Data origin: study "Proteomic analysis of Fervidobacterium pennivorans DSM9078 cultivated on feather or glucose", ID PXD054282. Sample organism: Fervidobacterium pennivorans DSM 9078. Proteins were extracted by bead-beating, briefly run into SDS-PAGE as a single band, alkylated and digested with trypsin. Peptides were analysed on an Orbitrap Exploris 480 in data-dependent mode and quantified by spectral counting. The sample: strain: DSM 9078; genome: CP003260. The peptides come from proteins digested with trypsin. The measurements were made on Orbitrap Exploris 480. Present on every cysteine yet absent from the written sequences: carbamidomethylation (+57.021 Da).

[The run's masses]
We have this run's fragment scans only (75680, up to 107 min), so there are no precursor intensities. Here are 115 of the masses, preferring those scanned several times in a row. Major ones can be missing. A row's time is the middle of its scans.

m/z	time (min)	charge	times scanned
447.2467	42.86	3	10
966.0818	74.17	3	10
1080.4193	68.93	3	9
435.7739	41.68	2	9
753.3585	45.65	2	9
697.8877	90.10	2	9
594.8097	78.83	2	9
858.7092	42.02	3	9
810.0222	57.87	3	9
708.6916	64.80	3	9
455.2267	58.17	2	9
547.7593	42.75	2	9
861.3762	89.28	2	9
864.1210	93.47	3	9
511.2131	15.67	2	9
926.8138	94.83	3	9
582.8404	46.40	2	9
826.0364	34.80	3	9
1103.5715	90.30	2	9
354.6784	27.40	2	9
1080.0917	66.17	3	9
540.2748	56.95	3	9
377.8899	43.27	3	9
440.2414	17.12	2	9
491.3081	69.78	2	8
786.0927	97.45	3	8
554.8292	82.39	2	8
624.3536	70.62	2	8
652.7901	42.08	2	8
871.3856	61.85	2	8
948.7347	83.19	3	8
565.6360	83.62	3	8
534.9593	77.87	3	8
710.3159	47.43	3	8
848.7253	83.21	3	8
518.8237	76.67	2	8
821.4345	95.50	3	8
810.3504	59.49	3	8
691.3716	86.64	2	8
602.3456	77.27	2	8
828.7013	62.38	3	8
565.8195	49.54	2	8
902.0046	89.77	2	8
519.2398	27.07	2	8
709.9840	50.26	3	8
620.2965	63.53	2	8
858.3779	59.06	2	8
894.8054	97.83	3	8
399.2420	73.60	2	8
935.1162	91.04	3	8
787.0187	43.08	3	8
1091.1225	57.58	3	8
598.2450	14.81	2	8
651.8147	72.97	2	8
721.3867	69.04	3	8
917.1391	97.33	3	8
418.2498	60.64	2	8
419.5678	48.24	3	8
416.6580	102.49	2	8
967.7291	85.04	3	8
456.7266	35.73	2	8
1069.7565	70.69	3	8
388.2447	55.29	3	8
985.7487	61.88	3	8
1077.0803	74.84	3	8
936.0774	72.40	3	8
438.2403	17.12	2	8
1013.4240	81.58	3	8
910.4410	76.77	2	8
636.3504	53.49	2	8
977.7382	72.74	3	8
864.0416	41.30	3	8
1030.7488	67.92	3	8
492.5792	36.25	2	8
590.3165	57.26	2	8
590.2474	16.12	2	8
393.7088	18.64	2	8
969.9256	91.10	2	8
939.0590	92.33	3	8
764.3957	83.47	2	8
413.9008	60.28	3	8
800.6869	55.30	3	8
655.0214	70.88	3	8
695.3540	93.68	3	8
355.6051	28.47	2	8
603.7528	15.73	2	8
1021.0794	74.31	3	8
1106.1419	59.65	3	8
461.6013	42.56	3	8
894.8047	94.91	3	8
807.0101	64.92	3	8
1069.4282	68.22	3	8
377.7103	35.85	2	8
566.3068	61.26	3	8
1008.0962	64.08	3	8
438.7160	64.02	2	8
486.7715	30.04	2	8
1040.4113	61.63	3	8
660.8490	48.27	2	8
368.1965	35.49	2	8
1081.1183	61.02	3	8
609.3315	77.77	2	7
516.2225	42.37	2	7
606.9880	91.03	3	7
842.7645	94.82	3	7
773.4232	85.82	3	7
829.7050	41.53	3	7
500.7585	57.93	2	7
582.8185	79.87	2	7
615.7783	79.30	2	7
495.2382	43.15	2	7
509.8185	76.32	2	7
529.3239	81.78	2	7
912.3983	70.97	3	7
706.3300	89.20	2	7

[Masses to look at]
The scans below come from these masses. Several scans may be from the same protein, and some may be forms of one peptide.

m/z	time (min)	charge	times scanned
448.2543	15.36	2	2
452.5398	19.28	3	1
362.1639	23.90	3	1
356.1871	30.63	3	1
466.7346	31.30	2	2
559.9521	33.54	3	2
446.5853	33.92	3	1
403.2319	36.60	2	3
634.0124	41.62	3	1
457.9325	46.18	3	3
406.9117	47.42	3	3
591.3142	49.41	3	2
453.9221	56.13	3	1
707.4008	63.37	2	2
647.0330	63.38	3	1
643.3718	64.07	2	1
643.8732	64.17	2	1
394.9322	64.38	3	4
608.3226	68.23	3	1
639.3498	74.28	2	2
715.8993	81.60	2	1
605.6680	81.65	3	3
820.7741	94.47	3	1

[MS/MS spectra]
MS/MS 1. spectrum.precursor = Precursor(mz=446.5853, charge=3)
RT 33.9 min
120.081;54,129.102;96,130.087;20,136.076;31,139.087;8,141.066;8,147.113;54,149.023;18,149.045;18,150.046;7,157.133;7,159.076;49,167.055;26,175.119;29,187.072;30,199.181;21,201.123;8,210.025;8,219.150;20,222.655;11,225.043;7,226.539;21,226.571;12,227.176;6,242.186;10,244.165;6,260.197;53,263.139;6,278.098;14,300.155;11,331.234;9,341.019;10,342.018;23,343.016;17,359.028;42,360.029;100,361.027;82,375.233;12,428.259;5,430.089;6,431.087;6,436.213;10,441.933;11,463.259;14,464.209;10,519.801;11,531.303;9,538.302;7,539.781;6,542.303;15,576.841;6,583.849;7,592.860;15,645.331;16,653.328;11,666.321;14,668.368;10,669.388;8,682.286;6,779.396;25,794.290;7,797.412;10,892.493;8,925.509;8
Proposed peptides:
#1 DALIKEHGVDLK	near certain
From: Pyruvate, phosphate dikinase (Ferpe_0884, H9UBV4)
Peak labels:
120.081;54 [none],129.102;96 [y1-H2O],130.087;20 [y1-NH3],136.076;31 [none],139.087;8 [none],141.066;8 [none],147.113;54 [y1],149.023;18 [none],149.045;18 [none],150.046;7 [none],157.133;7 [none],159.076;49 [a2],167.055;26 [none],175.119;29 [none],187.072;30 [b2],199.181;21 [none],201.123;8 [none],210.025;8 [none],219.150;20 [none],222.655;11 [none],225.043;7 [none],226.539;21 [none],226.571;12 [none],227.176;6 [none],242.186;10 [y2-H2O],244.165;6 [none],260.197;53 [y2],263.139;6 [none],278.098;14 [none],300.155;11 [b3],331.234;9 [none],341.019;10 [none],342.018;23 [none],343.016;17 [none],359.028;42 [none],360.029;100 [none],361.027;82 [none],375.233;12 [none],428.259;5 [none],430.089;6 [none],431.087;6 [none],436.213;10 [none],441.933;11 [none],463.259;14 [y8++],464.209;10 [none],519.801;11 [y9++],531.303;9 [none],538.302;7 [none],539.781;6 [b10++],542.303;15 [none],576.841;6 [none],583.849;7 [none],592.860;15 [none],645.331;16 [none],653.328;11 [none],666.321;14 [none],668.368;10 [y6],669.388;8 [none],682.286;6 [none],779.396;25 [y7-H2O],794.290;7 [none],797.412;10 [y7],892.493;8 [none],925.509;8 [y8]

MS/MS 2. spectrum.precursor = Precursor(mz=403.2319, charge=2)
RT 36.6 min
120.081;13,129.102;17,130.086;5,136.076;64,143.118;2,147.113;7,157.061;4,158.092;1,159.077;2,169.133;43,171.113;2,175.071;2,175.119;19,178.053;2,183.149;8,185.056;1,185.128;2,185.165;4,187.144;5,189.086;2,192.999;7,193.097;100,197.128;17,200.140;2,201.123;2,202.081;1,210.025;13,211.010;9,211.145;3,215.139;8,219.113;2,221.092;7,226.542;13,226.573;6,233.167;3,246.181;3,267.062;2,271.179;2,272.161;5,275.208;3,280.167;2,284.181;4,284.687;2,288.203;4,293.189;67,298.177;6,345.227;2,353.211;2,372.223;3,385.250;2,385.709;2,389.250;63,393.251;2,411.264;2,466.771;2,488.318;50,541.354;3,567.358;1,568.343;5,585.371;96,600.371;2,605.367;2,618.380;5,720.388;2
Proposed peptides:
#1 GYPVTIR	near certain
From: Pyruvate, phosphate dikinase (Ferpe_0884, H9UBV4)
Peak labels:
120.081;13 [none],129.102;17 [none],130.086;5 [none],136.076;64 [immonium Y],143.118;2 [none],147.113;7 [none],157.061;4 [none],158.092;1 [y1-NH3],159.077;2 [none],169.133;43 [internal PV-CO],171.113;2 [none],175.071;2 [none],175.119;19 [y1],178.053;2 [none],183.149;8 [none],185.056;1 [none],185.128;2 [none],185.165;4 [none],187.144;5 [internal TI-CO],189.086;2 [none],192.999;7 [none],193.097;100 [a2],197.128;17 [internal PV],200.140;2 [none],201.123;2 [internal VT],202.081;1 [none],210.025;13 [none],211.010;9 [none],211.145;3 [none],215.139;8 [internal TI],219.113;2 [none],221.092;7 [b2],226.542;13 [none],226.573;6 [none],233.167;3 [none],246.181;3 [none],267.062;2 [none],271.179;2 [y2-NH3],272.161;5 [none],275.208;3 [none],280.167;2 [internal PVT-H2O],284.181;4 [y5-H2O++],284.687;2 [none],288.203;4 [y2],293.189;67 [y5++],298.177;6 [internal PVT],345.227;2 [none],353.211;2 [none],372.223;3 [y3-NH3],385.250;2 [none],385.709;2 [none],389.250;63 [y3],393.251;2 [none],411.264;2 [none],466.771;2 [none],488.318;50 [y4],541.354;3 [none],567.358;1 [y5-H2O],568.343;5 [y5-NH3],585.371;96 [y5],600.371;2 [none],605.367;2 [none],618.380;5 [none],720.388;2 [none]

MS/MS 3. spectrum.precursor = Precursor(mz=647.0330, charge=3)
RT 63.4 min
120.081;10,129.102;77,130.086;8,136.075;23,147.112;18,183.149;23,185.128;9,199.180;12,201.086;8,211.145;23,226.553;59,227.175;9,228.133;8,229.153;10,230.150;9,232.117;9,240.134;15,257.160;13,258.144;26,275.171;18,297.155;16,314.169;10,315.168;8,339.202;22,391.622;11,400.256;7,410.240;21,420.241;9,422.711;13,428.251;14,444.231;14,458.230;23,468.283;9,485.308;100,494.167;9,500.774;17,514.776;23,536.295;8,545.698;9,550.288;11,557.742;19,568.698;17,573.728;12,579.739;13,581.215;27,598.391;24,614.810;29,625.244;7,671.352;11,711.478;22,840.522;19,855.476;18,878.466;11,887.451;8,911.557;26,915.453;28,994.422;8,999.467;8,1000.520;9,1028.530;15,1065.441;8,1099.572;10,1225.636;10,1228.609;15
Proposed peptides:
#1 TKEEREAALAELLPLQK	near certain
From: Pyruvate, phosphate dikinase (Ferpe_0884, H9UBV4)
Peak labels:
120.081;10 [none],129.102;77 [y1-H2O],130.086;8 [y1-NH3],136.075;23 [none],147.112;18 [y1],183.149;23 [internal LP-CO],185.128;9 [internal AL],199.180;12 [internal LL-CO],201.086;8 [internal EA],211.145;23 [internal LP],226.553;59 [none],227.175;9 [internal LL],228.133;8 [none],229.153;10 [none],230.150;9 [b2],232.117;9 [none],240.134;15 [none],257.160;13 [y2-H2O],258.144;26 [y2-NH3],275.171;18 [y2],297.155;16 [none],314.169;10 [internal LAE],315.168;8 [none],339.202;22 [internal PLQ],391.622;11 [none],400.256;7 [none],410.240;21 [none],420.241;9 [none],422.711;13 [b7++],428.251;14 [none],444.231;14 [none],458.230;23 [b8++],468.283;9 [y4-NH3],485.308;100 [y4],494.167;9 [none],500.774;17 [none],514.776;23 [b9++],536.295;8 [none],545.698;9 [none],550.288;11 [b10++],557.742;19 [none],568.698;17 [none],573.728;12 [none],579.739;13 [none],581.215;27 [none],598.391;24 [y5],614.810;29 [b11++],625.244;7 [none],671.352;11 [b12++],711.478;22 [y6],840.522;19 [y7],855.476;18 [y15++],878.466;11 [none],887.451;8 [a8],911.557;26 [y8],915.453;28 [b8],994.422;8 [none],999.467;8 [none],1000.520;9 [none],1028.530;15 [b9],1065.441;8 [none],1099.572;10 [b10],1225.636;10 [none],1228.609;15 [b11]

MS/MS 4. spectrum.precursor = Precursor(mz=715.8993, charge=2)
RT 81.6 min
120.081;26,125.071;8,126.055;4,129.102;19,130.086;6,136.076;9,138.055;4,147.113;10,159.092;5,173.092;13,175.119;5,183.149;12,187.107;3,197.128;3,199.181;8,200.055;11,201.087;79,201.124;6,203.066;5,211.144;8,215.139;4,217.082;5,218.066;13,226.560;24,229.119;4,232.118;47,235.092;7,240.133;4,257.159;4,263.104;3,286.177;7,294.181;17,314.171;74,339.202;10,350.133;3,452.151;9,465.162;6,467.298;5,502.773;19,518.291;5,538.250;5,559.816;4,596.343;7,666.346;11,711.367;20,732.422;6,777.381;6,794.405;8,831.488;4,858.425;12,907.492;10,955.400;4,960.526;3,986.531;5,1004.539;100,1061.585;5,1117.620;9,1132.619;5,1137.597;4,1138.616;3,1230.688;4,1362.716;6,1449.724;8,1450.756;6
Proposed peptides:
#1 AELLPLQKEDFK	near certain
From: Pyruvate, phosphate dikinase (Ferpe_0884, H9UBV4)
Peak labels:
120.081;26 [immonium F],125.071;8 [none],126.055;4 [none],129.102;19 [y1-H2O],130.086;6 [y1-NH3],136.076;9 [none],138.055;4 [none],147.113;10 [y1],159.092;5 [none],173.092;13 [a2],175.119;5 [none],183.149;12 [internal LP-CO],187.107;3 [none],197.128;3 [none],199.181;8 [none],200.055;11 [none],201.087;79 [b2],201.124;6 [none],203.066;5 [none],211.144;8 [internal LP],215.139;4 [none],217.082;5 [none],218.066;13 [none],226.560;24 [none],229.119;4 [none],232.118;47 [none],235.092;7 [none],240.133;4 [none],257.159;4 [internal QK],263.104;3 [internal DF],286.177;7 [a3],294.181;17 [y2],314.171;74 [b3],339.202;10 [internal PLQ],350.133;3 [none],452.151;9 [none],465.162;6 [none],467.298;5 [internal PLQK],502.773;19 [y8++],518.291;5 [none],538.250;5 [y4],559.816;4 [none],596.343;7 [internal PLQKE],666.346;11 [y5],711.367;20 [internal PLQKED],732.422;6 [none],777.381;6 [y6-NH3],794.405;8 [y6],831.488;4 [none],858.425;12 [none],907.492;10 [y7],955.400;4 [none],960.526;3 [none],986.531;5 [y8-H2O],1004.539;100 [y8],1061.585;5 [none],1117.620;9 [y9],1132.619;5 [none],1137.597;4 [none],1138.616;3 [none],1230.688;4 [none],1362.716;6 [none],1449.724;8 [none],1450.756;6 [none]

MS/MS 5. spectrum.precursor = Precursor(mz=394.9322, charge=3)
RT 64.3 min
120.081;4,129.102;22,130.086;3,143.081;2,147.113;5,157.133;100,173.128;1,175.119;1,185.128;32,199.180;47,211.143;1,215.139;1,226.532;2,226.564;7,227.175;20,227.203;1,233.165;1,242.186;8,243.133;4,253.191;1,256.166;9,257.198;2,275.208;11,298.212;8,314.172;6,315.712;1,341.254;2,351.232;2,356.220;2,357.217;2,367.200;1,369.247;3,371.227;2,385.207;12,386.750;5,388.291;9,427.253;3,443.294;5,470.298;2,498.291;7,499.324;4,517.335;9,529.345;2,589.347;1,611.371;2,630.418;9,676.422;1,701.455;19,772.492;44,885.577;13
Proposed peptides:
#1 AIILAAIELKK	near certain
From: Pyruvate, phosphate dikinase (Ferpe_0884, H9UBV4)
Peak labels:
120.081;4 [none],129.102;22 [y1-H2O],130.086;3 [y1-NH3],143.081;2 [internal AA],147.113;5 [y1],157.133;100 [a2],173.128;1 [none],175.119;1 [none],185.128;32 [b2],199.180;47 [internal II-CO],211.143;1 [none],215.139;1 [internal IE-CO],226.532;2 [none],226.564;7 [none],227.175;20 [internal II],227.203;1 [none],233.165;1 [none],242.186;8 [internal LK],243.133;4 [internal IE],253.191;1 [none],256.166;9 [internal LAA],257.198;2 [y2-H2O],275.208;11 [y2],298.212;8 [b3],314.172;6 [internal AIE],315.712;1 [y5++],341.254;2 [none],351.232;2 [y6++],356.220;2 [internal IEL],357.217;2 [none],367.200;1 [none],369.247;3 [internal ILAA],371.227;2 [internal ELK],385.207;12 [internal AAIE],386.750;5 [y7++],388.291;9 [y3],427.253;3 [internal AIEL],443.294;5 [y8++],470.298;2 [none],498.291;7 [none],499.324;4 [y4-H2O],517.335;9 [y4],529.345;2 [none],589.347;1 [none],611.371;2 [none],630.418;9 [y5],676.422;1 [none],701.455;19 [y6],772.492;44 [y7],885.577;13 [y8]

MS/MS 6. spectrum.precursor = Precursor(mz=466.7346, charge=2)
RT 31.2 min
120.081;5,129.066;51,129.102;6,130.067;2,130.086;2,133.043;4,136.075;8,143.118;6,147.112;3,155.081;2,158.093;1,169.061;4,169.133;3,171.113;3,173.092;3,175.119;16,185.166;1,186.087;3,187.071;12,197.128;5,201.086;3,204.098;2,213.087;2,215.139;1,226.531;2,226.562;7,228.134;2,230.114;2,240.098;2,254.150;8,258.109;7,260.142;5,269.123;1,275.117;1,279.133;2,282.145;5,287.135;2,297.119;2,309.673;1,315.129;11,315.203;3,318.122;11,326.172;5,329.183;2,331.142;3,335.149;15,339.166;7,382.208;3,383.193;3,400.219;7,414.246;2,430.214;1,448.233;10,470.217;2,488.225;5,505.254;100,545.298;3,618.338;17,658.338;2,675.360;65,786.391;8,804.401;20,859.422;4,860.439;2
Proposed peptides:
#1 GAEGIGLCR	near certain
From: Pyruvate, phosphate dikinase (Ferpe_0884, H9UBV4)
Peak labels:
120.081;5 [none],129.066;51 [b2],129.102;6 [none],130.067;2 [b2 isotope],130.086;2 [none],133.043;4 [immonium C(cam)],136.075;8 [none],143.118;6 [internal GI-CO],147.112;3 [none],155.081;2 [none],158.093;1 [y1-NH3],169.061;4 [internal EG-H2O],169.133;3 [none],171.113;3 [internal GI],173.092;3 [internal AE-CO],175.119;16 [y1],185.166;1 [none],186.087;3 [none],187.071;12 [internal EG],197.128;5 [none],201.086;3 [internal AE],204.098;2 [none],213.087;2 [none],215.139;1 [none],226.531;2 [none],226.562;7 [none],228.134;2 [internal GIG],230.114;2 [a3],240.098;2 [b3-H2O],254.150;8 [none],258.109;7 [b3],260.142;5 [none],269.123;1 [none],275.117;1 [none],279.133;2 [none],282.145;5 [none],287.135;2 [a4],297.119;2 [b4-H2O],309.673;1 [y5++],315.129;11 [b4],315.203;3 [none],318.122;11 [y2-NH3],326.172;5 [none],329.183;2 [none],331.142;3 [internal GLC],335.149;15 [y2],339.166;7 [none],382.208;3 [none],383.193;3 [none],400.219;7 [none],414.246;2 [none],430.214;1 [none],448.233;10 [y3],470.217;2 [none],488.225;5 [y4-NH3],505.254;100 [y4],545.298;3 [none],618.338;17 [y5],658.338;2 [y6-NH3],675.360;65 [y6],786.391;8 [y7-H2O],804.401;20 [y7],859.422;4 [none],860.439;2 [none]

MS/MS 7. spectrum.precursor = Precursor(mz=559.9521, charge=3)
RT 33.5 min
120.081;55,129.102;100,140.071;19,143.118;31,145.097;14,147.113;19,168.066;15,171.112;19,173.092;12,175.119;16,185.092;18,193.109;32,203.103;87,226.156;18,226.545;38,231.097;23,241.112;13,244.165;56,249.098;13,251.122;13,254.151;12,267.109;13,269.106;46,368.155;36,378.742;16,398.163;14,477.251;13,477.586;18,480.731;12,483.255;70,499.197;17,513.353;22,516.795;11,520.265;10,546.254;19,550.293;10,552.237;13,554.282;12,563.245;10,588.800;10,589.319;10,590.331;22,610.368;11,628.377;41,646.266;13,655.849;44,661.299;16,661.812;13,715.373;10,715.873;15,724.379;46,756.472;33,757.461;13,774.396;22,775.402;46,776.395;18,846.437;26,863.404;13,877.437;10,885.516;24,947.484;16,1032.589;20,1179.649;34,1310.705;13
Proposed peptides:
#1 TEHMFFEKDRIPK	near certain
From: Pyruvate, phosphate dikinase (Ferpe_0884, H9UBV4)
Peak labels:
120.081;55 [immonium F],129.102;100 [y1-H2O],140.071;19 [none],143.118;31 [none],145.097;14 [none],147.113;19 [y1],168.066;15 [none],171.112;19 [none],173.092;12 [none],175.119;16 [none],185.092;18 [none],193.109;32 [none],203.103;87 [a2],226.156;18 [y2-H2O],226.545;38 [none],231.097;23 [b2],241.112;13 [internal HM-CO],244.165;56 [y2],249.098;13 [internal EH-H2O],251.122;13 [none],254.151;12 [none],267.109;13 [internal EH],269.106;46 [internal HM],368.155;36 [b3],378.742;16 [y6++],398.163;14 [none],477.251;13 [none],477.586;18 [none],480.731;12 [none],483.255;70 [y11+++],499.197;17 [b4],513.353;22 [y4],516.795;11 [y8++],520.265;10 [none],546.254;19 [none],550.293;10 [none],552.237;13 [none],554.282;12 [parent-NH3+++],563.245;10 [internal HMFF],588.800;10 [none],589.319;10 [none],590.331;22 [y9++],610.368;11 [y5-H2O],628.377;41 [y5],646.266;13 [b5],655.849;44 [y10++],661.299;16 [b10++],661.812;13 [none],715.373;10 [y11-H2O++],715.873;15 [y11-NH3++],724.379;46 [y11++],756.472;33 [y6],757.461;13 [none],774.396;22 [none],775.402;46 [none],776.395;18 [none],846.437;26 [none],863.404;13 [none],877.437;10 [none],885.516;24 [y7],947.484;16 [none],1032.589;20 [y8],1179.649;34 [y9],1310.705;13 [y10]

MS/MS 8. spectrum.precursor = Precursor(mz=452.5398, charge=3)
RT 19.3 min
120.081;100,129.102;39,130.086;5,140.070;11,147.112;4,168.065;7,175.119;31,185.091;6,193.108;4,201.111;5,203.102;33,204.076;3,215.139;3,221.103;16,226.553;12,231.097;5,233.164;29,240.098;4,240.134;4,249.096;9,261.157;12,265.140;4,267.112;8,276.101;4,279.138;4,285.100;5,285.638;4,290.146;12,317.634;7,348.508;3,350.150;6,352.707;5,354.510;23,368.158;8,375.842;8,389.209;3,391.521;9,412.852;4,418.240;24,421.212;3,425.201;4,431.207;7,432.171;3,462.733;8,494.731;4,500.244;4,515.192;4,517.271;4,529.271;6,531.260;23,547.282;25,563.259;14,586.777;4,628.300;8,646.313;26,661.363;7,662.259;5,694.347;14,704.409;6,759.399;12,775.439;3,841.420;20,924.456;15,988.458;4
Against scan 7, this peptide measures about 322.24 Da lighter. The peaks in common include scan 7's b2 and b3. Shifted by that mass, divided by the ion's charge: scan 7's y10 to 988.458 (y7 here), y10++ to 494.731 (y7++ here), y11++ to 563.259 (y8++ here), y11+++ to 375.842 (y8+++ here).
Proposed peptides:
#1 TEHM[Oxidation]FFEKDR	near certain
From: Pyruvate, phosphate dikinase (Ferpe_0884, H9UBV4)
Peak labels:
120.081;100 [immonium F],129.102;39 [none],130.086;5 [none],140.070;11 [none],147.112;4 [none],168.065;7 [none],175.119;31 [y1],185.091;6 [none],193.108;4 [none],201.111;5 [y3-NH3++],203.102;33 [a2],204.076;3 [none],215.139;3 [none],221.103;16 [none],226.553;12 [none],231.097;5 [b2],233.164;29 [none],240.098;4 [none],240.134;4 [none],249.096;9 [b4-H2O++],261.157;12 [none],265.140;4 [y4-H2O++],267.112;8 [none],276.101;4 [none],279.138;4 [none],285.100;5 [internal HM[Oxidation]],285.638;4 [none],290.146;12 [y2],317.634;7 [none],348.508;3 [none],350.150;6 [b3-H2O],352.707;5 [none],354.510;23 [none],368.158;8 [b3],375.842;8 [y8+++],389.209;3 [none],391.521;9 [none],412.852;4 [none],418.240;24 [y3],421.212;3 [y6++],425.201;4 [none],431.207;7 [parent-CH4SO+++],432.171;3 [internal HM[Oxidation]F],462.733;8 [y7-CH4SO++],494.731;4 [y7++],500.244;4 [none],515.192;4 [b4],517.271;4 [none],529.271;6 [y4-H2O],531.260;23 [y8-CH4SO++],547.282;25 [y4],563.259;14 [y8++],586.777;4 [none],628.300;8 [none],646.313;26 [none],661.363;7 [none],662.259;5 [b5],694.347;14 [y5],704.409;6 [none],759.399;12 [none],775.439;3 [none],841.420;20 [y6],924.456;15 [y7-CH4SO],988.458;4 [y7]

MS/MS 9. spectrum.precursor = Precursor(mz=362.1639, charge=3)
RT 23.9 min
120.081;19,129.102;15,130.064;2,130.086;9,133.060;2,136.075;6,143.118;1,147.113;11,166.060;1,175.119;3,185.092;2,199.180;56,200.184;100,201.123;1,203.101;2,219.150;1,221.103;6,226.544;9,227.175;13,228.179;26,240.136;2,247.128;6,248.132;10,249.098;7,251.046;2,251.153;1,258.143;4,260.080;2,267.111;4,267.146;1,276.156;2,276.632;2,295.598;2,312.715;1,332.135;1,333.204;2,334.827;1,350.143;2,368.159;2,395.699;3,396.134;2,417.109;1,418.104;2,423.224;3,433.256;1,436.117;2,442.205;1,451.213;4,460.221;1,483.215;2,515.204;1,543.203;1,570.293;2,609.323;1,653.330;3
Relative to scan 8, this peptide measures about 271.13 Da lighter. Recurring here: that scan's b3. Shifted by that mass: that scan's y3 to 147.113 (y1 here), y4 to 276.156 (y2 here), y5 to 423.224 (y3 here), y6 to 570.293 (y4 here).
Proposed peptides:
#1 TEHM[Oxidation]FFEK	near certain
From: Pyruvate, phosphate dikinase (Ferpe_0884, H9UBV4)
Peak labels:
120.081;19 [immonium F],129.102;15 [y1-H2O],130.064;2 [none],130.086;9 [y1-NH3],133.060;2 [none],136.075;6 [none],143.118;1 [none],147.113;11 [y1],166.060;1 [none],175.119;3 [none],185.092;2 [none],199.180;56 [none],200.184;100 [none],201.123;1 [none],203.101;2 [a2],219.150;1 [none],221.103;6 [none],226.544;9 [none],227.175;13 [none],228.179;26 [none],240.136;2 [none],247.128;6 [none],248.132;10 [none],249.098;7 [b4-H2O++],251.046;2 [none],251.153;1 [none],258.143;4 [y2-H2O],260.080;2 [none],267.111;4 [none],267.146;1 [none],276.156;2 [y2],276.632;2 [none],295.598;2 [none],312.715;1 [none],332.135;1 [none],333.204;2 [none],334.827;1 [none],350.143;2 [b3-H2O],368.159;2 [b3],395.699;3 [none],396.134;2 [none],417.109;1 [none],418.104;2 [none],423.224;3 [y3],433.256;1 [none],436.117;2 [none],442.205;1 [none],451.213;4 [none],460.221;1 [none],483.215;2 [y7-H2O++],515.204;1 [none],543.203;1 [none],570.293;2 [y4],609.323;1 [none],653.330;3 [y5-CH4SO]

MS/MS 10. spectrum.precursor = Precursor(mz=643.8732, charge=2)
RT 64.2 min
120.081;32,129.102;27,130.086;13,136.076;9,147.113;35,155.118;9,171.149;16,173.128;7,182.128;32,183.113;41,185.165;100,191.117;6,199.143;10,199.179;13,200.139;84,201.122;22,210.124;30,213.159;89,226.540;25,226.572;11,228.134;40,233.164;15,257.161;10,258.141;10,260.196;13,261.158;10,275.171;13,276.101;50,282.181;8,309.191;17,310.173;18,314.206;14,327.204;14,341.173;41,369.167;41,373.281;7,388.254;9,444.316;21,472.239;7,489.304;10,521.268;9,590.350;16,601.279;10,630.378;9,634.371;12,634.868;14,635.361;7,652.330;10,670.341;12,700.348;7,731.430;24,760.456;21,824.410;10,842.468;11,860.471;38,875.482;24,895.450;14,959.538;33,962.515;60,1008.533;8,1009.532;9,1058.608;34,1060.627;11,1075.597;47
Proposed peptides:
#1 QVVVETADALIK isolated at M+1	near certain
From: Pyruvate, phosphate dikinase (Ferpe_0884, H9UBV4)
Peak labels:
120.081;32 [none],129.102;27 [y1-H2O],130.086;13 [y1-NH3],136.076;9 [none],147.113;35 [y1],155.118;9 [none],171.149;16 [none],173.128;7 [none],182.128;32 [none],183.113;41 [none],185.165;100 [none],191.117;6 [none],199.143;10 [none],199.179;13 [none],200.139;84 [a2],201.122;22 [none],210.124;30 [b2-H2O],213.159;89 [none],226.540;25 [none],226.572;11 [none],228.134;40 [b2],233.164;15 [none],257.161;10 [none],258.141;10 [none],260.196;13 [y2],261.158;10 [none],275.171;13 [none],276.101;50 [none],282.181;8 [none],309.191;17 [b3-H2O],310.173;18 [b3-NH3],314.206;14 [none],327.204;14 [b3],341.173;41 [none],369.167;41 [none],373.281;7 [y3],388.254;9 [none],444.316;21 [y4],472.239;7 [none],489.304;10 [none],521.268;9 [none],590.350;16 [none],601.279;10 [none],630.378;9 [y6],634.371;12 [parent-H2O++],634.868;14 [parent-H2O++ isotope],635.361;7 [none],652.330;10 [none],670.341;12 [none],700.348;7 [none],731.430;24 [y7],760.456;21 [none],824.410;10 [b8-H2O],842.468;11 [y8-H2O],860.471;38 [y8],875.482;24 [none],895.450;14 [b9-H2O],959.538;33 [y9],962.515;60 [none],1008.533;8 [b10-H2O],1009.532;9 [b10-H2O isotope],1058.608;34 [y10],1060.627;11 [none],1075.597;47 [none]

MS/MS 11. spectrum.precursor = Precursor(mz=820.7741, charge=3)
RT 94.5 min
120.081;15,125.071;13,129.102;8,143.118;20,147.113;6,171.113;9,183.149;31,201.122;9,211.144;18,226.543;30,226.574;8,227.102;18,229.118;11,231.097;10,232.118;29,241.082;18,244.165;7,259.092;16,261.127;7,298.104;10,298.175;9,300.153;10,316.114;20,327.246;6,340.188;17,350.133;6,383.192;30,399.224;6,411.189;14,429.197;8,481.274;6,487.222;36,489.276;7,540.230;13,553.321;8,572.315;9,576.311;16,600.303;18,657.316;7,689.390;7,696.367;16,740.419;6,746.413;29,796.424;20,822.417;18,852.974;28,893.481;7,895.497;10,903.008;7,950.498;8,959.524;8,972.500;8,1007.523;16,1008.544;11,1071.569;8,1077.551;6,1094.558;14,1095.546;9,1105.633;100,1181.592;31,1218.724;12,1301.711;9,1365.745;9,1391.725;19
Proposed peptides:
#1 EEGIEVVPEIM[Oxidation]IPLVGHVNELK	near certain
From: Pyruvate, phosphate dikinase (Ferpe_0884, H9UBV4)
Peak labels:
120.081;15 [none],125.071;13 [none],129.102;8 [y1-H2O],143.118;20 [none],147.113;6 [y1],171.113;9 [none],183.149;31 [none],201.122;9 [none],211.144;18 [none],226.543;30 [none],226.574;8 [none],227.102;18 [none],229.118;11 [none],231.097;10 [a2],232.118;29 [none],241.082;18 [b2-H2O],244.165;7 [none],259.092;16 [b2],261.127;7 [none],298.104;10 [b3-H2O],298.175;9 [none],300.153;10 [internal EGI],316.114;20 [b3],327.246;6 [none],340.188;17 [internal PEI],350.133;6 [none],383.192;30 [none],399.224;6 [internal GIEV],411.189;14 [b4-H2O],429.197;8 [b4],481.274;6 [none],487.222;36 [internal PEIM[Oxidation]],489.276;7 [none],540.230;13 [b5-H2O],553.321;8 [y10++],572.315;9 [none],576.311;16 [none],600.303;18 [internal PEIM[Oxidation]I],657.316;7 [none],689.390;7 [none],696.367;16 [none],740.419;6 [none],746.413;29 [none],796.424;20 [y7],822.417;18 [none],852.974;28 [y15++],893.481;7 [none],895.497;10 [y8],903.008;7 [none],950.498;8 [none],959.524;8 [none],972.500;8 [none],1007.523;16 [none],1008.544;11 [none],1071.569;8 [none],1077.551;6 [b10-H2O],1094.558;14 [none],1095.546;9 [b10],1105.633;100 [y10],1181.592;31 [none],1218.724;12 [y11],1301.711;9 [none],1365.745;9 [y12],1391.725;19 [none]

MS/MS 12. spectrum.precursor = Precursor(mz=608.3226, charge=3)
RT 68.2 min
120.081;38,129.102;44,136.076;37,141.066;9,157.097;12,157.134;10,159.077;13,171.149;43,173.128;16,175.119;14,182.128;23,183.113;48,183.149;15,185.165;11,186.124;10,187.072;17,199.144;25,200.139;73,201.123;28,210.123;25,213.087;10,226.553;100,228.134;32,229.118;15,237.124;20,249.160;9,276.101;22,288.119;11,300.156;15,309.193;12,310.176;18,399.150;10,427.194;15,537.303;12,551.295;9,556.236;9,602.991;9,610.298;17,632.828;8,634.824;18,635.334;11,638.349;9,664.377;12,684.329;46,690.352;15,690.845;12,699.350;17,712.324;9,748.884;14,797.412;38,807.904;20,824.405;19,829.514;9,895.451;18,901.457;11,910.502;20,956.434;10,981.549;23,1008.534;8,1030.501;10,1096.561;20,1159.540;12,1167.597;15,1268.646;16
Proposed peptides:
#1 QVVVETADALIKEHGVD	near certain
From: Pyruvate, phosphate dikinase (Ferpe_0884, H9UBV4)
Peak labels:
120.081;38 [none],129.102;44 [none],136.076;37 [none],141.066;9 [none],157.097;12 [none],157.134;10 [none],159.077;13 [none],171.149;43 [none],173.128;16 [none],175.119;14 [none],182.128;23 [none],183.113;48 [none],183.149;15 [none],185.165;11 [none],186.124;10 [none],187.072;17 [none],199.144;25 [none],200.139;73 [a2],201.123;28 [none],210.123;25 [b2-H2O],213.087;10 [none],226.553;100 [none],228.134;32 [b2],229.118;15 [none],237.124;20 [none],249.160;9 [none],276.101;22 [none],288.119;11 [internal TAD],300.156;15 [internal DAL],309.193;12 [b3-H2O],310.176;18 [b3-NH3],399.150;10 [none],427.194;15 [y4],537.303;12 [b5-H2O],551.295;9 [none],556.236;9 [y5],602.991;9 [none],610.298;17 [none],632.828;8 [none],634.824;18 [y12++],635.334;11 [none],638.349;9 [b6-H2O],664.377;12 [none],684.329;46 [y6],690.352;15 [y13-H2O++],690.845;12 [none],699.350;17 [y13++],712.324;9 [none],748.884;14 [y14++],797.412;38 [y7],807.904;20 [none],824.405;19 [b8-H2O],829.514;9 [none],895.451;18 [b9-H2O],901.457;11 [none],910.502;20 [y8],956.434;10 [none],981.549;23 [none],1008.534;8 [b10-H2O],1030.501;10 [none],1096.561;20 [y10],1159.540;12 [none],1167.597;15 [y11],1268.646;16 [y12]

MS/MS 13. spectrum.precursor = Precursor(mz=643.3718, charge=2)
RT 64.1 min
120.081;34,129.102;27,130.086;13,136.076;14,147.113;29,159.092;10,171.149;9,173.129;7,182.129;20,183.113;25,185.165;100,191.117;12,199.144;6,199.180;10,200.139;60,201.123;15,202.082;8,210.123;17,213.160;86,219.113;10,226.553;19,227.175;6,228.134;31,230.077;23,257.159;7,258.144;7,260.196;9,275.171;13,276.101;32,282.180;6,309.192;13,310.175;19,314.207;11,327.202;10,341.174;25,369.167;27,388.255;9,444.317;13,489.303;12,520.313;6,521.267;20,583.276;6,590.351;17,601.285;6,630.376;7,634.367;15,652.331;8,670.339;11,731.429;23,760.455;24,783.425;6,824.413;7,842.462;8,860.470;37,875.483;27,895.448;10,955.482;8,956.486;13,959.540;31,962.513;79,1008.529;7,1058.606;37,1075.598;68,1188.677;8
Compared with scan 12, this peptide measures about 537.22 Da lighter. Recurring here: scan 12's b2. Shifted by that mass: scan 12's y6 to 147.113 (y1 here), y7 to 260.196 (y2 here), y11 to 630.376 (y6 here), y12 to 731.429 (y7 here).
Proposed peptides:
#1 QVVVETADALIK	near certain
From: Pyruvate, phosphate dikinase (Ferpe_0884, H9UBV4)
Peak labels:
120.081;34 [none],129.102;27 [y1-H2O],130.086;13 [y1-NH3],136.076;14 [none],147.113;29 [y1],159.092;10 [none],171.149;9 [none],173.129;7 [none],182.129;20 [none],183.113;25 [none],185.165;100 [none],191.117;12 [none],199.144;6 [none],199.180;10 [none],200.139;60 [a2],201.123;15 [none],202.082;8 [none],210.123;17 [b2-H2O],213.160;86 [none],219.113;10 [none],226.553;19 [none],227.175;6 [none],228.134;31 [b2],230.077;23 [none],257.159;7 [none],258.144;7 [none],260.196;9 [y2],275.171;13 [none],276.101;32 [none],282.180;6 [none],309.192;13 [b3-H2O],310.175;19 [b3-NH3],314.207;11 [none],327.202;10 [b3],341.174;25 [none],369.167;27 [none],388.255;9 [none],444.317;13 [y4],489.303;12 [none],520.313;6 [none],521.267;20 [none],583.276;6 [none],590.351;17 [none],601.285;6 [none],630.376;7 [y6],634.367;15 [parent-H2O++],652.331;8 [none],670.339;11 [none],731.429;23 [y7],760.455;24 [none],783.425;6 [none],824.413;7 [b8-H2O],842.462;8 [y8-H2O],860.470;37 [y8],875.483;27 [none],895.448;10 [b9-H2O],955.482;8 [none],956.486;13 [none],959.540;31 [y9],962.513;79 [none],1008.529;7 [b10-H2O],1058.606;37 [y10],1075.598;68 [none],1188.677;8 [none]

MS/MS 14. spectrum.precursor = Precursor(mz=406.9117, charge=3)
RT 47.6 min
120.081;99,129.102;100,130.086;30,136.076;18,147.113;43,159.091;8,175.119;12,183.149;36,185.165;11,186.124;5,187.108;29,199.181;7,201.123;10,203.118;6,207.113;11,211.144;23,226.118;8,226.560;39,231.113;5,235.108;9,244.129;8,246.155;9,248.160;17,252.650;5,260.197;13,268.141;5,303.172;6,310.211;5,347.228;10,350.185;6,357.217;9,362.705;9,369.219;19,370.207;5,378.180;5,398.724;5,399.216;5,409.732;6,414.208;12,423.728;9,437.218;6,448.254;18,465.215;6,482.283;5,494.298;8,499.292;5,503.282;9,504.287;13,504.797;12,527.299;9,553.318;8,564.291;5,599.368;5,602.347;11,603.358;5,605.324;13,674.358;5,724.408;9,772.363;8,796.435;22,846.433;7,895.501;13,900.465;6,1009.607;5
Relative to scan 11, this peptide measures about 1241.59 Da lighter. Recurring here: that scan's y1, y7, y8 and y10++.
Proposed peptides:
#1 IPLVGHVNELK	near certain
From: Pyruvate, phosphate dikinase (Ferpe_0884, H9UBV4)
Peak labels:
120.081;99 [none],129.102;100 [y1-H2O],130.086;30 [y1-NH3],136.076;18 [none],147.113;43 [y1],159.091;8 [none],175.119;12 [none],183.149;36 [a2],185.165;11 [none],186.124;5 [none],187.108;29 [none],199.181;7 [none],201.123;10 [none],203.118;6 [none],207.113;11 [none],211.144;23 [b2],226.118;8 [none],226.560;39 [none],231.113;5 [none],235.108;9 [none],244.129;8 [none],246.155;9 [none],248.160;17 [none],252.650;5 [none],260.197;13 [y2],268.141;5 [none],303.172;6 [none],310.211;5 [internal PLV],347.228;10 [none],350.185;6 [none],357.217;9 [none],362.705;9 [none],369.219;19 [y10+++],370.207;5 [y6++],378.180;5 [none],398.724;5 [y7++],399.216;5 [none],409.732;6 [none],414.208;12 [none],423.728;9 [none],437.218;6 [none],448.254;18 [y8++],465.215;6 [none],482.283;5 [none],494.298;8 [none],499.292;5 [none],503.282;9 [y4],504.287;13 [none],504.797;12 [y9++],527.299;9 [none],553.318;8 [y10++],564.291;5 [none],599.368;5 [b6-H2O],602.347;11 [y5],603.358;5 [internal PLVGHV],605.324;13 [none],674.358;5 [none],724.408;9 [none],772.363;8 [none],796.435;22 [y7],846.433;7 [none],895.501;13 [y8],900.465;6 [none],1009.607;5 [none]

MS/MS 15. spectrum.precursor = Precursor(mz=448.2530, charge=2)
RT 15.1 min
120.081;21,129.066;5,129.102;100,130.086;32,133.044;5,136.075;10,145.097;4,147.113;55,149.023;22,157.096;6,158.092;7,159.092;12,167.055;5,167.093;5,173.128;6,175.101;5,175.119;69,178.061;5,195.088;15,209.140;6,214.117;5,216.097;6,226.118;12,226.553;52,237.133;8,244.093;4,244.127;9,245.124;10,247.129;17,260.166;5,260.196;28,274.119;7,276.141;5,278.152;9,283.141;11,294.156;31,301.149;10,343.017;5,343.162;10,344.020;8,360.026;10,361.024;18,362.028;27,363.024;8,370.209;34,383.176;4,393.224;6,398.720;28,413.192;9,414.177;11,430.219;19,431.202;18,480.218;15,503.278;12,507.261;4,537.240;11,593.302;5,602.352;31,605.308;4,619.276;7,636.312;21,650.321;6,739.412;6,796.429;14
Compared with scan 14, this peptide measures about 323.22 Da lighter. The peaks in common include scan 14's y1, y2, y4, y5, y6++, y7 and y7++.
Proposed peptides:
#1 VGHVNELK	near certain
From: Pyruvate, phosphate dikinase (Ferpe_0884, H9UBV4)
Peak labels:
120.081;21 [none],129.066;5 [none],129.102;100 [a2],130.086;32 [y1-NH3],133.044;5 [none],136.075;10 [none],145.097;4 [none],147.113;55 [y1],149.023;22 [none],157.096;6 [b2],158.092;7 [none],159.092;12 [none],167.055;5 [none],167.093;5 [internal GH-CO],173.128;6 [none],175.101;5 [none],175.119;69 [none],178.061;5 [none],195.088;15 [internal GH],209.140;6 [internal HV-CO],214.117;5 [internal VN],216.097;6 [internal NE-CO],226.118;12 [none],226.553;52 [none],237.133;8 [internal HV],244.093;4 [internal NE],244.127;9 [none],245.124;10 [none],247.129;17 [none],260.166;5 [none],260.196;28 [y2],274.119;7 [none],276.141;5 [b3-H2O],278.152;9 [none],283.141;11 [none],294.156;31 [b3],301.149;10 [none],343.017;5 [none],343.162;10 [internal VNE],344.020;8 [none],360.026;10 [none],361.024;18 [none],362.028;27 [none],363.024;8 [none],370.209;34 [y6++],383.176;4 [none],393.224;6 [b4],398.720;28 [y7++],413.192;9 [none],414.177;11 [none],430.219;19 [none],431.202;18 [none],480.218;15 [internal HVNE],503.278;12 [y4],507.261;4 [b5],537.240;11 [none],593.302;5 [none],602.352;31 [y5],605.308;4 [none],619.276;7 [b6-NH3],636.312;21 [b6],650.321;6 [none],739.412;6 [y6],796.429;14 [y7]

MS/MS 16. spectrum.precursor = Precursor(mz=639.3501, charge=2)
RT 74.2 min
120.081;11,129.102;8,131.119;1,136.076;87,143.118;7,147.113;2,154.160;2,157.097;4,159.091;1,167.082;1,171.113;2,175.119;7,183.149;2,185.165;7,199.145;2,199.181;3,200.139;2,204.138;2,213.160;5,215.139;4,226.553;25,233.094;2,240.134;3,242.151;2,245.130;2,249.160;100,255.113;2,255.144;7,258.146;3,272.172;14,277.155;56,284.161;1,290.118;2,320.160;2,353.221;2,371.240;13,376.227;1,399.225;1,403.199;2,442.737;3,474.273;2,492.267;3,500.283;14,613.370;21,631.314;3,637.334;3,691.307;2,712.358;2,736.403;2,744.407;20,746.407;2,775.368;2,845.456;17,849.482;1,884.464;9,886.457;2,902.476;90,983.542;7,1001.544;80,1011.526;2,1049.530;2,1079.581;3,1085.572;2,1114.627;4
Proposed peptides:
#1 YLVGTMIEVPR	near certain
From: Pyruvate, phosphate dikinase (Ferpe_0884, H9UBV4)
Peak labels:
120.081;11 [none],129.102;8 [internal VG-CO],131.119;1 [none],136.076;87 [immonium Y],143.118;7 [none],147.113;2 [none],154.160;2 [none],157.097;4 [internal VG],159.091;1 [none],167.082;1 [none],171.113;2 [none],175.119;7 [y1],183.149;2 [none],185.165;7 [internal LV-CO],199.145;2 [none],199.181;3 [none],200.139;2 [none],204.138;2 [none],213.160;5 [internal LV],215.139;4 [none],226.553;25 [none],233.094;2 [internal TM],240.134;3 [internal VGT-H2O],242.151;2 [none],245.130;2 [internal MI],249.160;100 [a2],255.113;2 [none],255.144;7 [y2-NH3],258.146;3 [internal VGT],272.172;14 [y2],277.155;56 [b2],284.161;1 [none],290.118;2 [internal GTM],320.160;2 [none],353.221;2 [none],371.240;13 [y3],376.227;1 [b3],399.225;1 [none],403.199;2 [internal GTMI],442.737;3 [y8-H2O++],474.273;2 [none],492.267;3 [y9-H2O++],500.283;14 [y4],613.370;21 [y5],631.314;3 [none],637.334;3 [none],691.307;2 [none],712.358;2 [none],736.403;2 [none],744.407;20 [y6],746.407;2 [none],775.368;2 [none],845.456;17 [y7],849.482;1 [none],884.464;9 [y8-H2O],886.457;2 [none],902.476;90 [y8],983.542;7 [y9-H2O],1001.544;80 [y9],1011.526;2 [none],1049.530;2 [none],1079.581;3 [none],1085.572;2 [b10-H2O],1114.627;4 [y10]

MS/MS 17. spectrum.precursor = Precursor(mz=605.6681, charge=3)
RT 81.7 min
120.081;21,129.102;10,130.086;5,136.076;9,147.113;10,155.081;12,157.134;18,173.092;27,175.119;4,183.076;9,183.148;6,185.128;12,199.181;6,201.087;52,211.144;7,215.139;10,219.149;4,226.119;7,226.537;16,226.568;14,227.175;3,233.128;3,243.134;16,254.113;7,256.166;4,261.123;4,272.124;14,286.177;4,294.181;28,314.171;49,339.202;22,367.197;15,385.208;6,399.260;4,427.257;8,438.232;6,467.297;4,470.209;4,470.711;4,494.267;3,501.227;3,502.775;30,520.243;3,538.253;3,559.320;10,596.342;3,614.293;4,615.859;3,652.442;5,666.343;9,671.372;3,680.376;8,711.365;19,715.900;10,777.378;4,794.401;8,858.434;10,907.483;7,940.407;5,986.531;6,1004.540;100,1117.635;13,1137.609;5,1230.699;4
Against scan 4, the neutral mass is about 384.20 Da heavier. Recurring here: that scan's y2, y4, y5, y6, y7, y8, y8++ and y9.
Proposed peptides:
#1 EAALAELLPLQKEDFK	near certain
From: Pyruvate, phosphate dikinase (Ferpe_0884, H9UBV4)
Peak labels:
120.081;21 [immonium F],129.102;10 [y1-H2O],130.086;5 [y1-NH3],136.076;9 [none],147.113;10 [y1],155.081;12 [none],157.134;18 [internal AL-CO],173.092;27 [a2],175.119;4 [none],183.076;9 [b2-H2O],183.148;6 [internal LP-CO],185.128;12 [internal AL],199.181;6 [internal LL-CO],201.087;52 [b2],211.144;7 [internal LP],215.139;10 [internal EL-CO],219.149;4 [none],226.119;7 [none],226.537;16 [none],226.568;14 [none],227.175;3 [internal LL],233.128;3 [none],243.134;16 [internal EL],254.113;7 [b3-H2O],256.166;4 [internal AAL],261.123;4 [none],272.124;14 [b3],286.177;4 [none],294.181;28 [y2],314.171;49 [internal LAE],339.202;22 [internal PLQ],367.197;15 [b4-H2O],385.208;6 [b4],399.260;4 [none],427.257;8 [internal LAEL],438.232;6 [b5-H2O],467.297;4 [internal PLQK],470.209;4 [none],470.711;4 [none],494.267;3 [y8-NH3++],501.227;3 [internal QKED],502.775;30 [y8++],520.243;3 [y4-H2O],538.253;3 [y4],559.320;10 [y9++],596.342;3 [internal PLQKE],614.293;4 [none],615.859;3 [y10++],652.442;5 [none],666.343;9 [y5],671.372;3 [y11-H2O++],680.376;8 [y11++],711.365;19 [internal PLQKED],715.900;10 [y12++],777.378;4 [y6-NH3],794.401;8 [y6],858.434;10 [none],907.483;7 [y7],940.407;5 [none],986.531;6 [y8-H2O],1004.540;100 [y8],1117.635;13 [y9],1137.609;5 [none],1230.699;4 [y10]

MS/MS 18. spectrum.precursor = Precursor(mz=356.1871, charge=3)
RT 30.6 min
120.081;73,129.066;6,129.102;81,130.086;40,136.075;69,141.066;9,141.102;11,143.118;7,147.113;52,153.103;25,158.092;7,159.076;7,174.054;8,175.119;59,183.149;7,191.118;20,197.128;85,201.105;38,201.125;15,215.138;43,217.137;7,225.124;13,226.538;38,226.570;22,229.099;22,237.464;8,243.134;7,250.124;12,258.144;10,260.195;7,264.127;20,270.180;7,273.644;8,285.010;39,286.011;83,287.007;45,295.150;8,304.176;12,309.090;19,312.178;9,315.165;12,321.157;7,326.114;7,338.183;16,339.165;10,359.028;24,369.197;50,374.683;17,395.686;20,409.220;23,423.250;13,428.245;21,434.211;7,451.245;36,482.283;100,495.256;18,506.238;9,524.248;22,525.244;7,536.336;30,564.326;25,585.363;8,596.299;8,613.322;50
Proposed peptides:
#1 ELNPMLGHR	near certain
From: Pyruvate, phosphate dikinase (Ferpe_0884, H9UBV4)
Peak labels:
120.081;73 [none],129.066;6 [none],129.102;81 [none],130.086;40 [none],136.075;69 [none],141.066;9 [none],141.102;11 [none],143.118;7 [none],147.113;52 [none],153.103;25 [none],158.092;7 [y1-NH3],159.076;7 [none],174.054;8 [none],175.119;59 [y1],183.149;7 [none],191.118;20 [none],197.128;85 [none],201.105;38 [none],201.125;15 [none],215.138;43 [a2],217.137;7 [none],225.124;13 [b2-H2O],226.538;38 [none],226.570;22 [none],229.099;22 [none],237.464;8 [y6+++],243.134;7 [b2],250.124;12 [none],258.144;10 [none],260.195;7 [none],264.127;20 [none],270.180;7 [none],273.644;8 [none],285.010;39 [none],286.011;83 [none],287.007;45 [none],295.150;8 [y2-NH3],304.176;12 [none],309.090;19 [none],312.178;9 [y2],315.165;12 [none],321.157;7 [none],326.114;7 [none],338.183;16 [none],339.165;10 [b3-H2O],359.028;24 [none],369.197;50 [y3],374.683;17 [none],395.686;20 [none],409.220;23 [none],423.250;13 [none],428.245;21 [none],434.211;7 [none],451.245;36 [none],482.283;100 [y4],495.256;18 [none],506.238;9 [none],524.248;22 [none],525.244;7 [none],536.336;30 [none],564.326;25 [none],585.363;8 [none],596.299;8 [y5-NH3],613.322;50 [y5]

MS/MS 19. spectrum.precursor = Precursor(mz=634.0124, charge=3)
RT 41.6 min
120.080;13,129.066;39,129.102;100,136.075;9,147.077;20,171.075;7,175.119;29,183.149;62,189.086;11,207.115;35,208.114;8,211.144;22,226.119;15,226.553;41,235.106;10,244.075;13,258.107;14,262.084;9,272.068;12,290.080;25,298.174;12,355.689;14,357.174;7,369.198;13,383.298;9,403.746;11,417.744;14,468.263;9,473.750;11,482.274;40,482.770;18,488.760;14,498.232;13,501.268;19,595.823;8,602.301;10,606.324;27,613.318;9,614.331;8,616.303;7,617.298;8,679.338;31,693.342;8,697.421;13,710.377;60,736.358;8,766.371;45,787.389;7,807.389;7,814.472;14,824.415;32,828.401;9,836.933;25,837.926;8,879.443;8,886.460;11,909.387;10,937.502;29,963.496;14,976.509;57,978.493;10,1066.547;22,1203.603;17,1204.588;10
Relative to scan 18, the neutral mass is about 833.48 Da heavier. The peaks in common include scan 18's y1, y3, y4 and y5.
Proposed peptides:
#1 KVVEQLHELNPMLGHR	near certain
From: Pyruvate, phosphate dikinase (Ferpe_0884, H9UBV4)
Peak labels:
120.080;13 [none],129.066;39 [none],129.102;100 [none],136.075;9 [none],147.077;20 [none],171.075;7 [none],175.119;29 [y1],183.149;62 [none],189.086;11 [none],207.115;35 [none],208.114;8 [none],211.144;22 [b2-NH3],226.119;15 [none],226.553;41 [none],235.106;10 [none],244.075;13 [none],258.107;14 [none],262.084;9 [none],272.068;12 [none],290.080;25 [none],298.174;12 [none],355.689;14 [y6++],357.174;7 [internal VEQ],369.198;13 [y3],383.298;9 [none],403.746;11 [none],417.744;14 [b7++],468.263;9 [none],473.750;11 [b8-NH3++],482.274;40 [y4],482.770;18 [none],488.760;14 [none],498.232;13 [none],501.268;19 [none],595.823;8 [b10++],602.301;10 [y10++],606.324;27 [none],613.318;9 [y5],614.331;8 [none],616.303;7 [none],617.298;8 [none],679.338;31 [none],693.342;8 [y6-NH3],697.421;13 [b6],710.377;60 [y6],736.358;8 [none],766.371;45 [none],787.389;7 [y13++],807.389;7 [y7-NH3],814.472;14 [none],824.415;32 [y7],828.401;9 [none],836.933;25 [y14++],837.926;8 [none],879.443;8 [none],886.460;11 [y15++],909.387;10 [none],937.502;29 [y8],963.496;14 [none],976.509;57 [none],978.493;10 [none],1066.547;22 [y9],1203.603;17 [y10],1204.588;10 [none]

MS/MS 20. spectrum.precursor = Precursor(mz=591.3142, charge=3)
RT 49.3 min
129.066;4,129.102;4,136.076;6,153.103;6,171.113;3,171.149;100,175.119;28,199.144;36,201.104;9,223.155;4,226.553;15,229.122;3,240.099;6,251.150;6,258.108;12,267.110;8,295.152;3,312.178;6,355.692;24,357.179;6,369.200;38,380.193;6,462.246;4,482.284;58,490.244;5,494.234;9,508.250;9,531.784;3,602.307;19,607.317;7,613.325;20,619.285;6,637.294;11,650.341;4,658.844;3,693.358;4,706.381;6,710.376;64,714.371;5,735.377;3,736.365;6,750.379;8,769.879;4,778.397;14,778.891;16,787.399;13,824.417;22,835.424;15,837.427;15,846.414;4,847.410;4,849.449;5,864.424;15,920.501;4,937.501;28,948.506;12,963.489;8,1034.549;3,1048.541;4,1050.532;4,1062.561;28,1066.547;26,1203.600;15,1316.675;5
Compared with scan 19, the neutral mass is about 128.09 Da lighter. Shared peaks include that scan's y6, y6++, y7, y8, y9, y10, y10++ and y13++. Moved by the same mass, divided by the ion's charge: that scan's b10++ to 531.784 (b9++ here).
Proposed peptides:
#1 VVEQLHELNPMLGHR	near certain
From: Pyruvate, phosphate dikinase (Ferpe_0884, H9UBV4)
Peak labels:
129.066;4 [none],129.102;4 [none],136.076;6 [none],153.103;6 [none],171.113;3 [internal LG],171.149;100 [a2],175.119;28 [y1],199.144;36 [b2],201.104;9 [none],223.155;4 [internal LH-CO],226.553;15 [none],229.122;3 [none],240.099;6 [internal EQ-H2O],251.150;6 [internal LH],258.108;12 [internal EQ],267.110;8 [internal HE],295.152;3 [y2-NH3],312.178;6 [y2],355.692;24 [y6++],357.179;6 [internal VEQ],369.200;38 [y3],380.193;6 [internal LHE],462.246;4 [none],482.284;58 [y4],490.244;5 [none],494.234;9 [internal HELN],508.250;9 [internal EQLH],531.784;3 [b9++],602.307;19 [y10++],607.317;7 [none],613.325;20 [y5],619.285;6 [none],637.294;11 [none],650.341;4 [y11-NH3++],658.844;3 [y11++],693.358;4 [y6-NH3],706.381;6 [b6],710.376;64 [y6],714.371;5 [y12-NH3++],735.377;3 [none],736.365;6 [none],750.379;8 [none],769.879;4 [none],778.397;14 [y13-H2O++],778.891;16 [y13-NH3++],787.399;13 [y13++],824.417;22 [y7],835.424;15 [b7],837.427;15 [none],846.414;4 [none],847.410;4 [none],849.449;5 [none],864.424;15 [none],920.501;4 [none],937.501;28 [y8],948.506;12 [b8],963.489;8 [none],1034.549;3 [none],1048.541;4 [y9-H2O],1050.532;4 [none],1062.561;28 [b9],1066.547;26 [y9],1203.600;15 [y10],1316.675;5 [y11]

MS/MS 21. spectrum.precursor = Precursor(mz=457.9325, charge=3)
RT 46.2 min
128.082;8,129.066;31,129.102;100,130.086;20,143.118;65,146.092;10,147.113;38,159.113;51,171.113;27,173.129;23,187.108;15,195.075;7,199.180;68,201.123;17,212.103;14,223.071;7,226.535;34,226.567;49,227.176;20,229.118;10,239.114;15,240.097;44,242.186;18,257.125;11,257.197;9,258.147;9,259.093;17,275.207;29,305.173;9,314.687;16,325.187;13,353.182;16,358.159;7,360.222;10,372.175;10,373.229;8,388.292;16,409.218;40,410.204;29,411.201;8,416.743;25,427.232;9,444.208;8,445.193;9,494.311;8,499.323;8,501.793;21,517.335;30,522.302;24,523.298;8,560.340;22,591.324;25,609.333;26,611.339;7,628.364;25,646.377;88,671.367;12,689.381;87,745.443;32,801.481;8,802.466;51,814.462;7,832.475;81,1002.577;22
Proposed peptides:
#1 QQIGISVEELKK	near certain
From: Pyruvate, phosphate dikinase (Ferpe_0884, H9UBV4)
Peak labels:
128.082;8 [none],129.066;31 [none],129.102;100 [y1-H2O],130.086;20 [y1-NH3],143.118;65 [internal IG-CO],146.092;10 [none],147.113;38 [y1],159.113;51 [internal SV-CO],171.113;27 [internal IG],173.129;23 [internal IS-CO],187.108;15 [internal SV],195.075;7 [none],199.180;68 [none],201.123;17 [internal IS],212.103;14 [none],223.071;7 [none],226.535;34 [none],226.567;49 [none],227.176;20 [none],229.118;10 [internal VE],239.114;15 [b2-H2O],240.097;44 [b2-NH3],242.186;18 [internal LK],257.125;11 [b2],257.197;9 [y2-H2O],258.147;9 [internal GIS],259.093;17 [internal EE],275.207;29 [y2],305.173;9 [none],314.687;16 [y5-H2O++],325.187;13 [none],353.182;16 [b3-NH3],358.159;7 [internal VEE],360.222;10 [none],372.175;10 [internal EEL],373.229;8 [y6++],388.292;16 [y3],409.218;40 [b4-H2O],410.204;29 [b4-NH3],411.201;8 [none],416.743;25 [y7++],427.232;9 [b4],444.208;8 [none],445.193;9 [internal SVEE],494.311;8 [none],499.323;8 [y4-H2O],501.793;21 [y9++],517.335;30 [y4],522.302;24 [b5-H2O],523.298;8 [none],560.340;22 [none],591.324;25 [none],609.333;26 [b6-H2O],611.339;7 [none],628.364;25 [y5-H2O],646.377;88 [y5],671.367;12 [none],689.381;87 [none],745.443;32 [y6],801.481;8 [none],802.466;51 [none],814.462;7 [y7-H2O],832.475;81 [y7],1002.577;22 [y9]

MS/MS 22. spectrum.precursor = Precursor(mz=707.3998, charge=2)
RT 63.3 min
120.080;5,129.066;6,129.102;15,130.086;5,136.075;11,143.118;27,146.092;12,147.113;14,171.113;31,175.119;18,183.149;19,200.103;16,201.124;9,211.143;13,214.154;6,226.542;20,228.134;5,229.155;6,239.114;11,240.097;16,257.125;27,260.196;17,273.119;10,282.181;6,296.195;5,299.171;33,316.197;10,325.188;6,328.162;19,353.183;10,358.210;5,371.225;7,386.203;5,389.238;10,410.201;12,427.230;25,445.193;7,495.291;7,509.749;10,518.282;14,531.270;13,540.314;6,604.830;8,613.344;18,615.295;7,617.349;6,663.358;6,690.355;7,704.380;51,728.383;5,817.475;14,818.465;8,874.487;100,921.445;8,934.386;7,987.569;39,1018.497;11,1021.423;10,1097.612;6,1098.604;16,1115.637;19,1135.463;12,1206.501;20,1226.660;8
Proposed peptides:
#1 VAQQIGISVEELK	near certain
From: Pyruvate, phosphate dikinase (Ferpe_0884, H9UBV4)
Peak labels:
120.080;5 [none],129.066;6 [none],129.102;15 [y1-H2O],130.086;5 [y1-NH3],136.075;11 [none],143.118;27 [a2],146.092;12 [none],147.113;14 [y1],171.113;31 [b2],175.119;18 [none],183.149;19 [none],200.103;16 [internal AQ],201.124;9 [internal IS],211.143;13 [none],214.154;6 [none],226.542;20 [none],228.134;5 [none],229.155;6 [none],239.114;11 [none],240.097;16 [none],257.125;27 [internal QQ],260.196;17 [y2],273.119;10 [none],282.181;6 [none],296.195;5 [none],299.171;33 [b3],316.197;10 [none],325.188;6 [none],328.162;19 [internal AQQ],353.183;10 [none],358.210;5 [none],371.225;7 [y3-H2O],386.203;5 [none],389.238;10 [y3],410.201;12 [b4-NH3],427.230;25 [b4],445.193;7 [internal SVEE],495.291;7 [none],509.749;10 [none],518.282;14 [y4],531.270;13 [none],540.314;6 [b5],604.830;8 [none],613.344;18 [y11-H2O++],615.295;7 [none],617.349;6 [y5],663.358;6 [none],690.355;7 [none],704.380;51 [y6],728.383;5 [none],817.475;14 [none],818.465;8 [none],874.487;100 [y8],921.445;8 [none],934.386;7 [none],987.569;39 [y9],1018.497;11 [none],1021.423;10 [none],1097.612;6 [y10-H2O],1098.604;16 [y10-NH3],1115.637;19 [y10],1135.463;12 [none],1206.501;20 [none],1226.660;8 [y11-NH3]

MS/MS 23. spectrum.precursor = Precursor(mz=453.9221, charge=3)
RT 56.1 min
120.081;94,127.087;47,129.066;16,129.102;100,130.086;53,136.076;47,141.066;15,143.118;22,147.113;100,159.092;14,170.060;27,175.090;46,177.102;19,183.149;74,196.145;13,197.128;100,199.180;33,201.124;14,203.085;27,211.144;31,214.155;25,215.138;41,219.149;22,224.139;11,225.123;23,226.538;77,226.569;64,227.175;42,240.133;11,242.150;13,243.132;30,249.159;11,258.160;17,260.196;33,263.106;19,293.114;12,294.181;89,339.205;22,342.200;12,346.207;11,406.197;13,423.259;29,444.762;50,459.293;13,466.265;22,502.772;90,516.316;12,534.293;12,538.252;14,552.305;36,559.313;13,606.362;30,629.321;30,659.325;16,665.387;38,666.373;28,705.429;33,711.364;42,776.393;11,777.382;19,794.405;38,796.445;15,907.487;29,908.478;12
Against scan 4, the neutral mass is about 71.04 Da lighter. Shared peaks include that scan's y1, y2, y4, y6, y7 and y8++. Shifted by that mass: scan 4's b3 to 243.132 (b2 here).
Proposed peptides:
#1 ELLPLQKEDFK	near certain
From: Pyruvate, phosphate dikinase (Ferpe_0884, H9UBV4)
Peak labels:
120.081;94 [immonium F],127.087;47 [none],129.066;16 [none],129.102;100 [y1-H2O],130.086;53 [y1-NH3],136.076;47 [none],141.066;15 [none],143.118;22 [none],147.113;100 [y1],159.092;14 [none],170.060;27 [none],175.090;46 [none],177.102;19 [none],183.149;74 [none],196.145;13 [none],197.128;100 [none],199.180;33 [none],201.124;14 [none],203.085;27 [none],211.144;31 [none],214.155;25 [none],215.138;41 [a2],219.149;22 [none],224.139;11 [none],225.123;23 [b2-H2O],226.538;77 [none],226.569;64 [none],227.175;42 [none],240.133;11 [none],242.150;13 [none],243.132;30 [b2],249.159;11 [none],258.160;17 [none],260.196;33 [none],263.106;19 [none],293.114;12 [none],294.181;89 [y2],339.205;22 [internal PLQ],342.200;12 [none],346.207;11 [none],406.197;13 [none],423.259;29 [none],444.762;50 [none],459.293;13 [none],466.265;22 [none],502.772;90 [y8++],516.316;12 [none],534.293;12 [none],538.252;14 [y4],552.305;36 [none],559.313;13 [y9++],606.362;30 [none],629.321;30 [none],659.325;16 [none],665.387;38 [none],666.373;28 [none],705.429;33 [none],711.364;42 [internal PLQKED],776.393;11 [y6-H2O],777.382;19 [y6-NH3],794.405;38 [y6],796.445;15 [none],907.487;29 [y7],908.478;12 [none]

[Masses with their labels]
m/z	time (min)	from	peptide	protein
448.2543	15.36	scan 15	VGHVNELK	Pyruvate, phosphate dikinase (H9UBV4)
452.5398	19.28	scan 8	TEHM[Oxidation]FFEKDR	Pyruvate, phosphate dikinase (H9UBV4)
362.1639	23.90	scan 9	TEHM[Oxidation]FFEK	Pyruvate, phosphate dikinase (H9UBV4)
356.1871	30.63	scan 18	ELNPMLGHR	Pyruvate, phosphate dikinase (H9UBV4)
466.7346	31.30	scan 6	GAEGIGLCR	Pyruvate, phosphate dikinase (H9UBV4)
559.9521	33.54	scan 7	TEHMFFEKDRIPK	Pyruvate, phosphate dikinase (H9UBV4)
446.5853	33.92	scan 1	DALIKEHGVDLK	Pyruvate, phosphate dikinase (H9UBV4)
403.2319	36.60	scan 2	GYPVTIR	Pyruvate, phosphate dikinase (H9UBV4)
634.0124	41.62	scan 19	KVVEQLHELNPMLGHR	Pyruvate, phosphate dikinase (H9UBV4)
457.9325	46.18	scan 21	QQIGISVEELKK	Pyruvate, phosphate dikinase (H9UBV4)
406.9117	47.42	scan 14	IPLVGHVNELK	Pyruvate, phosphate dikinase (H9UBV4)
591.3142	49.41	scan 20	VVEQLHELNPMLGHR	Pyruvate, phosphate dikinase (H9UBV4)
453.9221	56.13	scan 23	ELLPLQKEDFK	Pyruvate, phosphate dikinase (H9UBV4)
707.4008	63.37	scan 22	VAQQIGISVEELK	Pyruvate, phosphate dikinase (H9UBV4)
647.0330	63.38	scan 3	TKEEREAALAELLPLQK	Pyruvate, phosphate dikinase (H9UBV4)
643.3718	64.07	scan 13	QVVVETADALIK	Pyruvate, phosphate dikinase (H9UBV4)
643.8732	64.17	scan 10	QVVVETADALIK isolated at M+1	Pyruvate, phosphate dikinase (H9UBV4)
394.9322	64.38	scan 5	AIILAAIELKK	Pyruvate, phosphate dikinase (H9UBV4)
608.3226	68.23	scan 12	QVVVETADALIKEHGVD	Pyruvate, phosphate dikinase (H9UBV4)
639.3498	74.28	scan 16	YLVGTMIEVPR	Pyruvate, phosphate dikinase (H9UBV4)
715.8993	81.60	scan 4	AELLPLQKEDFK	Pyruvate, phosphate dikinase (H9UBV4)
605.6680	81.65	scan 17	EAALAELLPLQKEDFK	Pyruvate, phosphate dikinase (H9UBV4)
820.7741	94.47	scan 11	EEGIEVVPEIM[Oxidation]IPLVGHVNELK	Pyruvate, phosphate dikinase (H9UBV4)

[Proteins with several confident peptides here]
- Scans 1, 2, 3, 4, 5, 6, 7, 8, 9, 10, 11, 12, 13, 14, 15, 16, 17, 18, 19, 20, 21, 22 and 23: 22 peptides of Pyruvate, phosphate dikinase (Ferpe_0884, H9UBV4). These scans cover residues 559-580, 589-609, 617-623, 643-671, 689-721 and 725-754 of its 881 residues.